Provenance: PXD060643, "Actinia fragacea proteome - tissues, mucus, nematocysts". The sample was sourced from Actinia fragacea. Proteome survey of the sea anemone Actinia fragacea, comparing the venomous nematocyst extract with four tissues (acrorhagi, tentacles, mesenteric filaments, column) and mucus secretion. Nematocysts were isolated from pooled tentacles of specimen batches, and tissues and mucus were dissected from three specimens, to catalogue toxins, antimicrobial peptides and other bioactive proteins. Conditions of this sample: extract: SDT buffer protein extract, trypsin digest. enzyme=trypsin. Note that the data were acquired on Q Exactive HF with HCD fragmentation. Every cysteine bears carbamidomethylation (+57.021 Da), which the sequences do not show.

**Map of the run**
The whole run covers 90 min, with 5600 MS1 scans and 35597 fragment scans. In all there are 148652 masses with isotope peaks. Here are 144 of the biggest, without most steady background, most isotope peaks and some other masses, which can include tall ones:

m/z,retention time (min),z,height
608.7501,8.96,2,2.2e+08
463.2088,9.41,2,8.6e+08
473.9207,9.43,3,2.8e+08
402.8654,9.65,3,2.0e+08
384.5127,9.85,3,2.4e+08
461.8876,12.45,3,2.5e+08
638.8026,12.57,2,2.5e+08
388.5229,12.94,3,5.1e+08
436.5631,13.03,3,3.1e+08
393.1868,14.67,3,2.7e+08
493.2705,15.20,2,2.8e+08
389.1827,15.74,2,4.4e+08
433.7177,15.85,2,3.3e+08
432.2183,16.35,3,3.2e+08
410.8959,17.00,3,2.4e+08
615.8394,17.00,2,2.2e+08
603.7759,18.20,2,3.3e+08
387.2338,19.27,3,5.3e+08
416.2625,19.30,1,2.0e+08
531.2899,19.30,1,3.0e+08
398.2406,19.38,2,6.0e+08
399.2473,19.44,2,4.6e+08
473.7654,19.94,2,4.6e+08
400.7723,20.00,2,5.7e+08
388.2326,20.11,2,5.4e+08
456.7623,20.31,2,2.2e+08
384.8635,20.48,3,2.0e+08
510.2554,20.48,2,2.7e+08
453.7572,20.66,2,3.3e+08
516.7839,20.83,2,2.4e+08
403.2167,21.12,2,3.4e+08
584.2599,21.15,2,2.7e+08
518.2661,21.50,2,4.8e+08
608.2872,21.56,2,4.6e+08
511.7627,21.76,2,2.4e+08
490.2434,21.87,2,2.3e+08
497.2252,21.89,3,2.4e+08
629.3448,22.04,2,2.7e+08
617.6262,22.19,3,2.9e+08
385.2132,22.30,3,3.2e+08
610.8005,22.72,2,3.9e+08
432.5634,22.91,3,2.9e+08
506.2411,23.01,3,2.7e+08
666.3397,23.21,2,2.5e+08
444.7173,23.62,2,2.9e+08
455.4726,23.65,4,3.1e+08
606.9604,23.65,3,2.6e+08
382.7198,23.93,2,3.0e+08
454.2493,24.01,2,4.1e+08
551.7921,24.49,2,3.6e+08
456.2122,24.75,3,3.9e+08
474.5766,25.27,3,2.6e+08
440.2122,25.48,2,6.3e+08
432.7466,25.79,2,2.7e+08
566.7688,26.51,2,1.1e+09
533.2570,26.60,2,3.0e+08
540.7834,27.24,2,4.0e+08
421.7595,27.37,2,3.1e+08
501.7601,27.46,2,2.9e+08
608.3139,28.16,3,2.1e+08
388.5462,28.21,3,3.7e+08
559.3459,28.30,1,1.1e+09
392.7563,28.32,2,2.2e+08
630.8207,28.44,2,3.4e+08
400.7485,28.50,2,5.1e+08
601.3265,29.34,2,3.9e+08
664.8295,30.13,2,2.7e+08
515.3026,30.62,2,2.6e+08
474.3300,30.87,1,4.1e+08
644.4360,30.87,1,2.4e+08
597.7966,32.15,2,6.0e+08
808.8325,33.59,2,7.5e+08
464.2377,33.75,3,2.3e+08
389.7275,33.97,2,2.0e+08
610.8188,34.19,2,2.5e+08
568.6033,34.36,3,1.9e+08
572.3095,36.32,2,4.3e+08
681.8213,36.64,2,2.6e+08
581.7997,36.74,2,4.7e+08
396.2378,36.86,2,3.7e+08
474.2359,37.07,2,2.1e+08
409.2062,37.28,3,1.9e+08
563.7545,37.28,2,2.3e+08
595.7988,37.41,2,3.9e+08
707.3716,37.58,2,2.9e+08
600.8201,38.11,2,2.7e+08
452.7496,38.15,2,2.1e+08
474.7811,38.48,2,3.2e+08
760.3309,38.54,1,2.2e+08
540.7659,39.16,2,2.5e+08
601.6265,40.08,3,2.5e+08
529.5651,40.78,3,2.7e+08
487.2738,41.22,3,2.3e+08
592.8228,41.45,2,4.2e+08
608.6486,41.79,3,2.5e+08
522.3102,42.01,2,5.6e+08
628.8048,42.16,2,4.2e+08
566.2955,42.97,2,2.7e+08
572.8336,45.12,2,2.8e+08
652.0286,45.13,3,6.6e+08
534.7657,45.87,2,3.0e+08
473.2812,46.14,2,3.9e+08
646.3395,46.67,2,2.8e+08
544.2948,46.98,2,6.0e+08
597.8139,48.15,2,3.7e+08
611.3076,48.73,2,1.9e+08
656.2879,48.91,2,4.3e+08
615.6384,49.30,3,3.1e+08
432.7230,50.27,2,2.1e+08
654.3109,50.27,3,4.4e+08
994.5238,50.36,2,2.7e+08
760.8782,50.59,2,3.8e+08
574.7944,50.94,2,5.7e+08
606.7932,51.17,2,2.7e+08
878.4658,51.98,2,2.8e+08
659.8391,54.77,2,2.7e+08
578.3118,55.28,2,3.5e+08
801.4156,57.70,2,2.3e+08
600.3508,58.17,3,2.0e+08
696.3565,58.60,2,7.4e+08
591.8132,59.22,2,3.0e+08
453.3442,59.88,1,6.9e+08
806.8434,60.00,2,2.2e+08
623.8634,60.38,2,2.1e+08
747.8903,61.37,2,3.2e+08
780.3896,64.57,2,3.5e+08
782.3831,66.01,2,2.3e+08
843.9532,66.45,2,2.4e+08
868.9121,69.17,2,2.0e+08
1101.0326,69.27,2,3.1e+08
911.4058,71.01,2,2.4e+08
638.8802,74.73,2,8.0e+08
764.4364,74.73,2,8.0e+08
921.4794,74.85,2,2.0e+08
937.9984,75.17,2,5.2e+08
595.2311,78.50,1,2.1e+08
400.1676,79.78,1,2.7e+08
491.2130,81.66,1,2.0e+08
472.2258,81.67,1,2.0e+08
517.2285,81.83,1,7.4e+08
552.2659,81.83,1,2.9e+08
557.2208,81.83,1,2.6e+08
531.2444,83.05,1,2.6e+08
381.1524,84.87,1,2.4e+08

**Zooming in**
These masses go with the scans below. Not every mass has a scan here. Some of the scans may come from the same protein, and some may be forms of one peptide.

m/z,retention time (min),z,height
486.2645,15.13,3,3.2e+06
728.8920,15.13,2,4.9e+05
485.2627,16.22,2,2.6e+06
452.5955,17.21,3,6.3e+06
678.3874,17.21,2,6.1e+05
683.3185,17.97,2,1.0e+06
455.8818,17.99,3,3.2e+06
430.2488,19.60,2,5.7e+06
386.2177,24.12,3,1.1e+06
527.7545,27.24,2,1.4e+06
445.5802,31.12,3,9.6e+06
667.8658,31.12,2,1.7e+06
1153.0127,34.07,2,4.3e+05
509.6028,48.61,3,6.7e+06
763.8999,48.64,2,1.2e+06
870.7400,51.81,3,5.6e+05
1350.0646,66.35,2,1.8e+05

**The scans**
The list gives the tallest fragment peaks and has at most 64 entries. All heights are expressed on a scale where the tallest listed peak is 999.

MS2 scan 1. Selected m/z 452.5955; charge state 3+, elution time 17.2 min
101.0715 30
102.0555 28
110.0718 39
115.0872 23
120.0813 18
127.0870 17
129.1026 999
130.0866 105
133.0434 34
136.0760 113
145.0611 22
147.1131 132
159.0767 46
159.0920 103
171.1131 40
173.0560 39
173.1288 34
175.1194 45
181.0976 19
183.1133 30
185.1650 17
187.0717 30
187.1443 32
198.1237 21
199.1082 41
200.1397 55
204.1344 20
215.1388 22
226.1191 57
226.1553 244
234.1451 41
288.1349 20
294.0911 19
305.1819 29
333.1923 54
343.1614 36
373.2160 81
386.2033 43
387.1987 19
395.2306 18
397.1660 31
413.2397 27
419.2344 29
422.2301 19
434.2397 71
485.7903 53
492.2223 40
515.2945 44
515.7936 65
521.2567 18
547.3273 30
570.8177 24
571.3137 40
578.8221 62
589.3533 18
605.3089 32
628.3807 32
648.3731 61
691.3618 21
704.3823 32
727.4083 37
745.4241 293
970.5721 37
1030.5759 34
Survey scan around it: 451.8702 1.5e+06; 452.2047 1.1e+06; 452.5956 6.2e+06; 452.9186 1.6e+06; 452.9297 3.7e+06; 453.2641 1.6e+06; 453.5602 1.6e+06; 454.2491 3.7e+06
Labelled peaks: 147.11 y1; 333.19 y2; 434.24 y3; 547.33 y4; 648.37 y5; 745.42 y6; 373.22 y6^2; 970.57 y8; 485.79 y8^2; 578.82 y10^2; 200.14 b2; 386.20 b4; 129.10 y1-H2O; 130.09 y1-NH3; 727.41 y6-H2O; 183.11 b2-NH3; 413.24 int(PTIT); 102.06 E immonium; 159.09 W immonium
Proposed peptide: AKGEPKPTITWK
Assignment confidence: 99%
Other contenders: none

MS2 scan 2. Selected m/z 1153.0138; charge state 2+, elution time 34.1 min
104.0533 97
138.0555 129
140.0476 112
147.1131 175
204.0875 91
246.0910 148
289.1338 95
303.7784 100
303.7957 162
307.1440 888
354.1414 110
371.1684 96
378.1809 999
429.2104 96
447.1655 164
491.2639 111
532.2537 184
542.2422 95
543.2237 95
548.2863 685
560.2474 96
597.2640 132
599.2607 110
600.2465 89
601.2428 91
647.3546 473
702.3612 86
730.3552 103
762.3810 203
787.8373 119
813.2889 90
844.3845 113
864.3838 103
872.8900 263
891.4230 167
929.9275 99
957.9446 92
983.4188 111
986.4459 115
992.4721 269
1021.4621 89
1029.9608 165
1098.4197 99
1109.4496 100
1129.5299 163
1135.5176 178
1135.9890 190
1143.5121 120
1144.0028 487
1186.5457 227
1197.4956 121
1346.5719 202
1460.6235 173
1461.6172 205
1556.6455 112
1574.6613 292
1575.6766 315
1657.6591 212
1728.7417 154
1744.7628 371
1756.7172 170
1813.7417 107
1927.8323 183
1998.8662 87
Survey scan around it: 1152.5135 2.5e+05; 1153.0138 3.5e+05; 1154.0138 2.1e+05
Labelled peaks: 147.11 y1; 307.14 y2; 378.18 y3; 491.26 y4; 548.29 y5; 647.35 y6; 762.38 y7; 891.42 y8; 992.47 y9; 1129.53 y10; 1186.55 y11; 1346.57 y12; 1460.62 y13; 1574.66 y14; 787.84 y14^2; 1744.76 y16; 872.89 y16^2; 957.94 y18^2; 986.45 y19^2; 1029.96 y20^2; 246.09 b2; 447.17 b5; 560.25 b6; 730.36 b8; 844.38 b9; 1657.66 b16; 1756.72 b17; 1813.74 b18; 289.13 y2-H2O; 1556.65 y14-H2O; 864.38 y16-NH3^2; 1021.46 y20-NH3^2; 542.24 b6-H2O; 543.22 b6-NH3; 599.26 b7-H2O; 600.25 b7-NH3; 532.25 a6; 702.36 a8; 1728.74 a17; 1143.51 p-H2O^2; 1144.00 p-NH3^2; 104.05 M immonium; 1461.62 y13 isotope; 1575.68 y14 isotope
Proposed peptide: MNSGGIGINNCGHTEDVGIACK isolated at M+1
Assignment confidence: 99%
Other contenders: none

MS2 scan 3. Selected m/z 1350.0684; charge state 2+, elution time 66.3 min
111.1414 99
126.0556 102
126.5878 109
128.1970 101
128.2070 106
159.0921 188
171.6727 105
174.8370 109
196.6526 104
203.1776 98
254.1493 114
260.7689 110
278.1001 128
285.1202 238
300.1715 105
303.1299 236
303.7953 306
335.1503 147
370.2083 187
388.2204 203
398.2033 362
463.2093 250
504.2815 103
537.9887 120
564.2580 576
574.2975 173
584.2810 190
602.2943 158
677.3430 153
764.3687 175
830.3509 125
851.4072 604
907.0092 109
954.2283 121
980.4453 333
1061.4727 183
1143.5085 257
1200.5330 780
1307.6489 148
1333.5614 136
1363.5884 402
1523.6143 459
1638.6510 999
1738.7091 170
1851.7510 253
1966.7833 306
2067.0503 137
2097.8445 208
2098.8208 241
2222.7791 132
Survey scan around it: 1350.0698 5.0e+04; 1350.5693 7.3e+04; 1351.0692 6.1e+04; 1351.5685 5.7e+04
Labelled peaks: 335.15 y2; 463.21 y3; 564.26 y4; 677.34 y5; 764.37 y6; 851.41 y7; 980.45 y8; 1143.51 y9; 1200.53 y10; 1363.59 y11; 1523.61 y12; 1638.65 y13; 1851.75 y15; 1966.78 y16; 2097.84 y17; 303.13 b4; 602.29 b6; 1061.47 b10; 285.12 b4-H2O; 398.20 b5-H2O; 584.28 b6-H2O; 830.35 b8-H2O; 574.30 a6; 300.17 int(IW); 159.09 W immonium
Proposed peptide: GSGTIWMDNVDCYGYESSLTQCR
Assignment confidence: 99%
Other contenders: none

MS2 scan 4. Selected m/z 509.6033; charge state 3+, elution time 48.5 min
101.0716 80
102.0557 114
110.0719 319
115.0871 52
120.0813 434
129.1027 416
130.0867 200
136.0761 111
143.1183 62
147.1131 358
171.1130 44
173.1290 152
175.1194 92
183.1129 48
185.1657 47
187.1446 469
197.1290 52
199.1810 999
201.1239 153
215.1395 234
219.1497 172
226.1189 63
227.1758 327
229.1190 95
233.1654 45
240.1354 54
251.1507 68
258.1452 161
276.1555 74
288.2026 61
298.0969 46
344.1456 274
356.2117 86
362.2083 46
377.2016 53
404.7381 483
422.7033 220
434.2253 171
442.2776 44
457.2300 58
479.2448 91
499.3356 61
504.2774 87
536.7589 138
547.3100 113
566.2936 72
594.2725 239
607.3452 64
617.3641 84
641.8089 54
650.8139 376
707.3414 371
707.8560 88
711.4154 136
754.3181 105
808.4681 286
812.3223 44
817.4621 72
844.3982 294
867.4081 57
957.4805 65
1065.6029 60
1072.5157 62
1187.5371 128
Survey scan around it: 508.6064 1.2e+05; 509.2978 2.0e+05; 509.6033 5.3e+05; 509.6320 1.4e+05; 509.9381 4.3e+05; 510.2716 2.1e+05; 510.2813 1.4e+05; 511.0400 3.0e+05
Labelled peaks: 147.11 y1; 276.16 y2; 377.20 y3; 434.23 y4; 547.31 y5; 707.34 y6; 844.40 y7; 422.70 y7^2; 957.48 y8; 479.24 y8^2; 1072.52 y9; 536.76 y9^2; 1187.54 y10; 594.27 y10^2; 650.81 y11^2; 227.18 b2; 129.10 y1-H2O; 130.09 y1-NH3; 258.15 y2-H2O; 641.81 y11-H2O^2; 199.18 a2; 143.12 int(IG-CO); 171.11 int(IG); 201.12 int(LD-CO); 229.12 int(LD); 251.15 int(LH); 298.10 int(HC); 344.15 int(LDD); 457.23 int(LLDD); 102.06 E immonium; 110.07 H immonium
Proposed peptide: ILLDDLHCIGTEK
Assignment confidence: 99%
Other contenders: none

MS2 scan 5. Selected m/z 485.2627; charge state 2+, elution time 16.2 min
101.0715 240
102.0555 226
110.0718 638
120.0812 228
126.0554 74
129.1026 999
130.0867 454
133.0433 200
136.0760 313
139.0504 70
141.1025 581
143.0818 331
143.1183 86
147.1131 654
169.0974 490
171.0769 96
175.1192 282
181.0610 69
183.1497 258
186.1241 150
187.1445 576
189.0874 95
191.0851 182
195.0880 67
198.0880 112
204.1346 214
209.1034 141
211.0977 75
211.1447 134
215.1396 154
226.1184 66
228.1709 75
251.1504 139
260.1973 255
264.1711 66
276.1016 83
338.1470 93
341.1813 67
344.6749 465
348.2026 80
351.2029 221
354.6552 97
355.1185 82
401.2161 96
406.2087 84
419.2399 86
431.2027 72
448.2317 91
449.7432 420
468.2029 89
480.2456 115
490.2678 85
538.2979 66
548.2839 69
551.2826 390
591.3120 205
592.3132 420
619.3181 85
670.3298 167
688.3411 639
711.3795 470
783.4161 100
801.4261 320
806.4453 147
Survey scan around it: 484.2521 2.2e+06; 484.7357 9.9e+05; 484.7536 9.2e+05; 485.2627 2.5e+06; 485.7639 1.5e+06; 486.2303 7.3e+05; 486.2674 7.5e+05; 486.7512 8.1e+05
Labelled peaks: 147.11 y1; 204.13 y2; 351.20 y3; 480.25 y4; 551.28 y5; 688.34 y6; 344.67 y6^2; 801.43 y7; 401.22 y7^2; 449.74 y8^2; 169.10 b2; 419.24 b4; 619.32 b6; 129.10 y1-H2O; 130.09 y1-NH3; 186.12 y2-H2O; 670.33 y6-H2O; 783.42 y7-H2O; 264.17 b3-H2O; 141.10 a2; 183.15 int(PL-CO); 209.10 int(HA); 211.14 int(PL); 251.15 int(LH); 338.15 int(HAE); 348.20 int(PLH); 548.28 int(PLHAE); 102.06 E immonium; 110.07 H immonium; 120.08 F immonium
Proposed peptide: APLHAEFGK
Assignment confidence: 99%
Other contenders: none

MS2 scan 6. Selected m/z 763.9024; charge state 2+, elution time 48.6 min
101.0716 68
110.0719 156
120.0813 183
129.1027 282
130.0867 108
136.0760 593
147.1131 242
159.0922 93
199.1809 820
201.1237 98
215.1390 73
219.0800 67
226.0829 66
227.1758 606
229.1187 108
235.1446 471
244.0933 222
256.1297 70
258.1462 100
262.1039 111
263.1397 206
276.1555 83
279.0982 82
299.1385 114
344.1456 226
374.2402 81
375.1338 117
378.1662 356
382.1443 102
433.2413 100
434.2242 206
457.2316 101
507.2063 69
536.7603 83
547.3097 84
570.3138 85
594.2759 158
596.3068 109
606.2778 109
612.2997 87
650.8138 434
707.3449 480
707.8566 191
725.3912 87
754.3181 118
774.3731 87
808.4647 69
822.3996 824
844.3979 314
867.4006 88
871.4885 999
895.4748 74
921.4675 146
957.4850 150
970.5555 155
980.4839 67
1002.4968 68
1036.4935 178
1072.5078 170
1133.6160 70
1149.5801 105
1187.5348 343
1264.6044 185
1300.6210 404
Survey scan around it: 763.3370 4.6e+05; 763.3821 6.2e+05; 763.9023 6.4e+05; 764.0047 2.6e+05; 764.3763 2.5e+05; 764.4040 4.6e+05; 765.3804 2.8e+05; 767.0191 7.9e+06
Same neutral mass as scan 4, at another charge and at about the same time. The peaks in common include scan 4's y6, y7, y8, y9, y9^2, y10, y10^2 and y11^2.
Labelled peaks: 147.11 y1; 276.16 y2; 434.22 y4; 547.31 y5; 707.34 y6; 844.40 y7; 957.49 y8; 1072.51 y9; 536.76 y9^2; 1187.53 y10; 594.28 y10^2; 1300.62 y11; 650.81 y11^2; 227.18 b2; 570.31 b5; 980.48 b8; 129.10 y1-H2O; 130.09 y1-NH3; 258.15 y2-H2O; 199.18 a2; 344.15 int(LDD); 457.23 int(LLDD); 110.07 H immonium
Proposed peptide: ILLDDLHCIGTEK
Assignment confidence: 99%
Other contenders: none

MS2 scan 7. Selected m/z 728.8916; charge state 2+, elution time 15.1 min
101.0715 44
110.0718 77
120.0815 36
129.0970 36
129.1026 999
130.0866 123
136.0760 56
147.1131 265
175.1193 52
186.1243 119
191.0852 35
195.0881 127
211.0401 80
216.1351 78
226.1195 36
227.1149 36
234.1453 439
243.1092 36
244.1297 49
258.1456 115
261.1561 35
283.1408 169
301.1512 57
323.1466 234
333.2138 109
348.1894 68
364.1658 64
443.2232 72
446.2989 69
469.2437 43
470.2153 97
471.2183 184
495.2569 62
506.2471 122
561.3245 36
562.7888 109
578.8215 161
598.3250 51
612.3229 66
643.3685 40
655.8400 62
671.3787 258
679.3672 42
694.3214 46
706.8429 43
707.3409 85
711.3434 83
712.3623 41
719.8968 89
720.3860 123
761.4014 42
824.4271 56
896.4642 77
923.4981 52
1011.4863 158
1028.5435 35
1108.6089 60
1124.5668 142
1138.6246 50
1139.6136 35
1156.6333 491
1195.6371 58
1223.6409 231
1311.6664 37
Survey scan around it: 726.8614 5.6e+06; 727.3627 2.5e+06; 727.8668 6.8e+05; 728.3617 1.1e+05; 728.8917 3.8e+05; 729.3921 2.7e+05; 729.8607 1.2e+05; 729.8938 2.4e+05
Labelled peaks: 147.11 y1; 234.15 y2; 333.21 y3; 446.30 y4; 561.32 y5; 1156.63 y10; 578.82 y10^2; 671.38 y12^2; 301.15 b3; 896.46 b8; 1011.49 b9; 506.25 b9^2; 1124.57 b10; 562.79 b10^2; 1223.64 b11; 612.32 b11^2; 655.84 b12^2; 129.10 y1-H2O; 130.09 y1-NH3; 216.14 y2-H2O; 1138.62 y10-H2O; 1139.61 y10-NH3; 283.14 b3-H2O; 1195.64 a11; 720.39 p-NH3^2; 186.12 int(GK); 711.34 int(PLNRDD)
Proposed peptide: DGKPLNRDDIVSK
Assignment confidence: 98%
Other contenders: none

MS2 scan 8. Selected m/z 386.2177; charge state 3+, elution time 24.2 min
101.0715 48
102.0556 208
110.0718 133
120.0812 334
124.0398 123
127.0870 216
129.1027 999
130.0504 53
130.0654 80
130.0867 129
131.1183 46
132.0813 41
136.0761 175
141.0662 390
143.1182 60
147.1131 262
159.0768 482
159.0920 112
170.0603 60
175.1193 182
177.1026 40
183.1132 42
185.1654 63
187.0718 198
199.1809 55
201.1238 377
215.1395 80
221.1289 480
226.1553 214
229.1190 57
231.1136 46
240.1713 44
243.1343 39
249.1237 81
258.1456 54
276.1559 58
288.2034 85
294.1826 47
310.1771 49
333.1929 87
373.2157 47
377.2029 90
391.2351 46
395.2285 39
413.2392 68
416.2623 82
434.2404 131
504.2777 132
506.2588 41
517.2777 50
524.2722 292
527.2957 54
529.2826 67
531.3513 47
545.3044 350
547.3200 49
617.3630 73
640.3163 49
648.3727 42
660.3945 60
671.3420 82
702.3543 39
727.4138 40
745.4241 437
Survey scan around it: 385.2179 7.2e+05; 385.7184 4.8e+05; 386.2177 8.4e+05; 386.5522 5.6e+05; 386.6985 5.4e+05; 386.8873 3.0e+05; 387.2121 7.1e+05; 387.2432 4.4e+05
Against scan 1, the neutral mass is about 199.13 Da lighter. Shared peaks include that scan's y1, y2, y3, y4, y5, y6 and y6^2. Moved by the same mass: scan 1's b4 to 187.07 (b2 here).
Labelled peaks: 147.11 y1; 333.19 y2; 434.24 y3; 547.32 y4; 648.37 y5; 745.42 y6; 373.22 y6^2; 187.07 b2; 129.10 y1-H2O; 130.09 y1-NH3; 727.41 y6-H2O; 159.08 a2; 413.24 int(PTIT); 102.06 E immonium; 159.09 W immonium
Proposed peptide: GEPKPTITWK
Assignment confidence: 99%
Other contenders: none

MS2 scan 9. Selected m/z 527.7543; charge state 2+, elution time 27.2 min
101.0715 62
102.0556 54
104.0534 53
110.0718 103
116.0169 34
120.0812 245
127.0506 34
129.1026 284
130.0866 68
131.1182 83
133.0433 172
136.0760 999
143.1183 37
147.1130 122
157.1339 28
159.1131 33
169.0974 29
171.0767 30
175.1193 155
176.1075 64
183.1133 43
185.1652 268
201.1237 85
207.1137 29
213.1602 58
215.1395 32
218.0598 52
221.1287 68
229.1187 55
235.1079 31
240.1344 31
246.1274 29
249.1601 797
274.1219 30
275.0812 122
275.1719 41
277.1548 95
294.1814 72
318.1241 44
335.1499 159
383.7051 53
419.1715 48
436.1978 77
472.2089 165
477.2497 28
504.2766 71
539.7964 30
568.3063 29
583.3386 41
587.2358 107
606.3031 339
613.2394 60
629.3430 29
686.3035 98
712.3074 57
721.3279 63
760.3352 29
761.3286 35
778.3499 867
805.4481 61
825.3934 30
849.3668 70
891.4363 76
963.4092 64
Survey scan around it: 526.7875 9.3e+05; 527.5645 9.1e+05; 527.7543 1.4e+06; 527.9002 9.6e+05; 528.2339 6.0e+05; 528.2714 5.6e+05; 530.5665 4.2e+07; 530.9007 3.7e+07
Labelled peaks: 175.12 y1; 335.15 y2; 436.20 y3; 606.30 y5; 721.33 y6; 778.35 y7; 891.44 y8; 277.15 b2; 318.12 y2-NH3; 419.17 y3-NH3; 760.34 y7-H2O; 761.33 y7-NH3; 249.16 a2; 215.14 int(IT); 133.04 C(cam) immonium; 136.08 Y immonium
Proposed peptide: YIGDGITCR
Assignment confidence: 99%
Other contenders: none
Likely also present: VLCGGMNYVDHCR/3 at m/z 527.57, with 213.16 b2; 472.21 y3; 587.24 y4; 686.30 y5; 849.37 y6; 963.41 y7

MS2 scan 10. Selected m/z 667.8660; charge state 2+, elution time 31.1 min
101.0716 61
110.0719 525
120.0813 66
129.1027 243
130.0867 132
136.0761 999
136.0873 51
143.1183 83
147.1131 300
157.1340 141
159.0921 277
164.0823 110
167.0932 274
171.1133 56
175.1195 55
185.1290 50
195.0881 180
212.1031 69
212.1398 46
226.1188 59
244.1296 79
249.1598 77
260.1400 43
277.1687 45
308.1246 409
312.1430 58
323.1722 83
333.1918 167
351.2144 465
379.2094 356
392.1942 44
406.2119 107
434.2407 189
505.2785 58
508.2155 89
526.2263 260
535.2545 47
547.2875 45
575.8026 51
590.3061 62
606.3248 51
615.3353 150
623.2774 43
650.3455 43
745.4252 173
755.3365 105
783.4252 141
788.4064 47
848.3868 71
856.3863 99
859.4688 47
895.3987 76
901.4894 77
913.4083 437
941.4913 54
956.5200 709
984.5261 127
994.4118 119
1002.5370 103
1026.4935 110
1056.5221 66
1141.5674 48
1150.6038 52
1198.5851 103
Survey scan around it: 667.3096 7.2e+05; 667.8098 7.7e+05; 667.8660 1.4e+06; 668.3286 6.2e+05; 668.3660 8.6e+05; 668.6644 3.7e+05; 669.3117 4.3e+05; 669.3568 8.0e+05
Labelled peaks: 147.11 y1; 333.19 y2; 434.24 y3; 745.43 y6; 859.47 y7; 956.52 y8; 1150.60 y10; 575.80 y10^2; 185.13 b2; 379.21 b4; 590.31 b6; 788.41 b8; 901.49 b9; 1002.54 b10; 129.10 y1-H2O; 130.09 y1-NH3; 984.53 b10-H2O; 157.13 a2; 351.21 a4; 110.07 H immonium; 159.09 W immonium
Proposed peptide: ALGHPNPTITWK
Assignment confidence: 99%
Other contenders: none

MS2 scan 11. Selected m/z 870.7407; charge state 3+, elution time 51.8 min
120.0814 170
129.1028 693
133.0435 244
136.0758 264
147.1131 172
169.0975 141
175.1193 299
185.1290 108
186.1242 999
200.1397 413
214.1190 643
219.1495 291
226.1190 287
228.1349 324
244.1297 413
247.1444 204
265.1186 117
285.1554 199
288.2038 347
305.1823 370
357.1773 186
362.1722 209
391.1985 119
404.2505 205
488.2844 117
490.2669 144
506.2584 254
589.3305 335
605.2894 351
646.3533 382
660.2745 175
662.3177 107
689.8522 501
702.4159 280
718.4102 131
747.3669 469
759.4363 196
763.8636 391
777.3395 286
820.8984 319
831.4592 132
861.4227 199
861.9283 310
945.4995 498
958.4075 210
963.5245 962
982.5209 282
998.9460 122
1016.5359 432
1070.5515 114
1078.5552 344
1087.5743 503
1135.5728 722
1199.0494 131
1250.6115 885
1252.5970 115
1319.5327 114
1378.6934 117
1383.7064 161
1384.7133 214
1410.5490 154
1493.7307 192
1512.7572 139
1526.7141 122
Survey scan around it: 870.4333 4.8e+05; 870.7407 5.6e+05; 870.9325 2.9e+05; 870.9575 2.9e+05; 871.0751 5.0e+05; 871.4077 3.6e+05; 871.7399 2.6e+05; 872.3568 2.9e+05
Labelled peaks: 147.11 y1; 305.18 y3; 404.25 y4; 589.33 y6; 702.42 y7; 831.46 y8; 945.50 y9; 1016.54 y10; 1087.57 y11; 1199.05 y22^2; 214.12 b2; 285.16 b3; 958.41 b9; 1410.55 b12; 129.10 y1-H2O; 200.14 y2-H2O; 1070.55 y11-NH3; 186.12 a2; 357.18 int(NEL); 133.04 C(cam) immonium; 136.08 Y immonium
Proposed peptide: NVADEDKGEYECIAANELGQVSAK
Assignment confidence: 99%
Other contenders: none

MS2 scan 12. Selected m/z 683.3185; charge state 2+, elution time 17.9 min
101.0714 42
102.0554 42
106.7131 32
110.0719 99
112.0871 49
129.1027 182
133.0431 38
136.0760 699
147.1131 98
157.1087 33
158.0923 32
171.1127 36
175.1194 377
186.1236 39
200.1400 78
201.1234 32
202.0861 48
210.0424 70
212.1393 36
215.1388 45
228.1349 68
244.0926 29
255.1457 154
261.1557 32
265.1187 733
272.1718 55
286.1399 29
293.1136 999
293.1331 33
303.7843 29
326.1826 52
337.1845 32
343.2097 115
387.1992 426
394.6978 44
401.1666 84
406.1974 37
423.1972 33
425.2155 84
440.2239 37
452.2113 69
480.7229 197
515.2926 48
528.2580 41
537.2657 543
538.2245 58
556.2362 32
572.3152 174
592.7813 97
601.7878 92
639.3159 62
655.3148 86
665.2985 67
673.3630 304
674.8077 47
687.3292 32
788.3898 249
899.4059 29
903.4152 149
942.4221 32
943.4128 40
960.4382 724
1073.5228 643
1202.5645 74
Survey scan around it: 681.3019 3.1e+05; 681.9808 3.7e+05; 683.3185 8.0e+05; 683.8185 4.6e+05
Labelled peaks: 175.12 y1; 387.20 y3; 515.29 y4; 572.32 y5; 673.36 y6; 337.18 y6^2; 788.39 y7; 394.70 y7^2; 903.42 y8; 452.21 y8^2; 960.44 y9; 480.72 y9^2; 1073.52 y10; 537.27 y10^2; 1202.56 y11; 601.79 y11^2; 293.11 b2; 406.20 b3; 157.11 y1-H2O; 158.09 y1-NH3; 942.42 y9-H2O; 943.41 y9-NH3; 528.26 y10-H2O^2; 592.78 y11-H2O^2; 265.12 a2; 674.81 p-NH3^2; 171.11 int(LG); 186.12 int(GK); 286.14 int(LGD); 401.17 int(LGDD); 102.06 E immonium; 112.09 R-NH3 immonium; 136.08 Y immonium
Proposed peptide: YELGDDTGKPDR
Assignment confidence: 99%
Other contenders: none

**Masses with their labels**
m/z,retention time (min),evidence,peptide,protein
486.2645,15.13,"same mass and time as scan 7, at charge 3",DGKPLNRDDIVSK,Deleted in malignant brain tumors 1 protein-like (A0A6P8IDD0)
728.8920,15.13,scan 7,DGKPLNRDDIVSK,Deleted in malignant brain tumors 1 protein-like (A0A6P8IDD0)
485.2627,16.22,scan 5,APLHAEFGK,Deleted in malignant brain tumors 1 protein-like (A0A6P8IDD0)
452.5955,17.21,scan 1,AKGEPKPTITWK,Deleted in malignant brain tumors 1 protein-like (A0A6P8IDD0)
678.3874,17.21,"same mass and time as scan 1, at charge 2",AKGEPKPTITWK,Deleted in malignant brain tumors 1 protein-like (A0A6P8IDD0)
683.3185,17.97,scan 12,YELGDDTGKPDR,Deleted in malignant brain tumors 1 protein-like (A0A6P8IDD0)
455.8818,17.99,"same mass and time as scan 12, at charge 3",YELGDDTGKPDR,Deleted in malignant brain tumors 1 protein-like (A0A6P8IDD0)
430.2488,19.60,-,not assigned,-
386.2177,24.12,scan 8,GEPKPTITWK,Deleted in malignant brain tumors 1 protein-like (A0A6P8IDD0)
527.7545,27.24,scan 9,YIGDGITCR,Deleted in malignant brain tumors 1 protein-like (A0A6P8IDD0)
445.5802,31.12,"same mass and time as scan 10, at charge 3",ALGHPNPTITWK,Deleted in malignant brain tumors 1 protein-like (A0A6P8IDD0)
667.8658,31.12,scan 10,ALGHPNPTITWK,Deleted in malignant brain tumors 1 protein-like (A0A6P8IDD0)
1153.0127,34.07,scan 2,MNSGGIGINNCGHTEDVGIACK isolated at M+1,Deleted in malignant brain tumors 1 protein-like (A0A6P8IDD0)
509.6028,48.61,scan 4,ILLDDLHCIGTEK,Deleted in malignant brain tumors 1 protein-like (A0A6P8IDD0)
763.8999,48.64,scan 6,ILLDDLHCIGTEK,Deleted in malignant brain tumors 1 protein-like (A0A6P8IDD0)
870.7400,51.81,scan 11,NVADEDKGEYECIAANELGQVSAK,Deleted in malignant brain tumors 1 protein-like (A0A6P8IDD0)
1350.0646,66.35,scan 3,GSGTIWMDNVDCYGYESSLTQCR,Deleted in malignant brain tumors 1 protein-like (A0A6P8IDD0)

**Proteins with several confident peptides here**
- Scans 1, 2, 3, 4, 5, 6, 7, 8, 9, 10, 11 and 12: 11 peptides of Deleted in malignant brain tumors 1 protein-like (LOC116299620, A0A6P8IDD0, Actinia tenebrosa). These scans cover residues 1157-1169, 1176-1197, 1373-1404, 1481-1489, 1538-1550, 1652-1675, 1707-1718, 1796-1807 and 1918-1929 of its 1963 residues.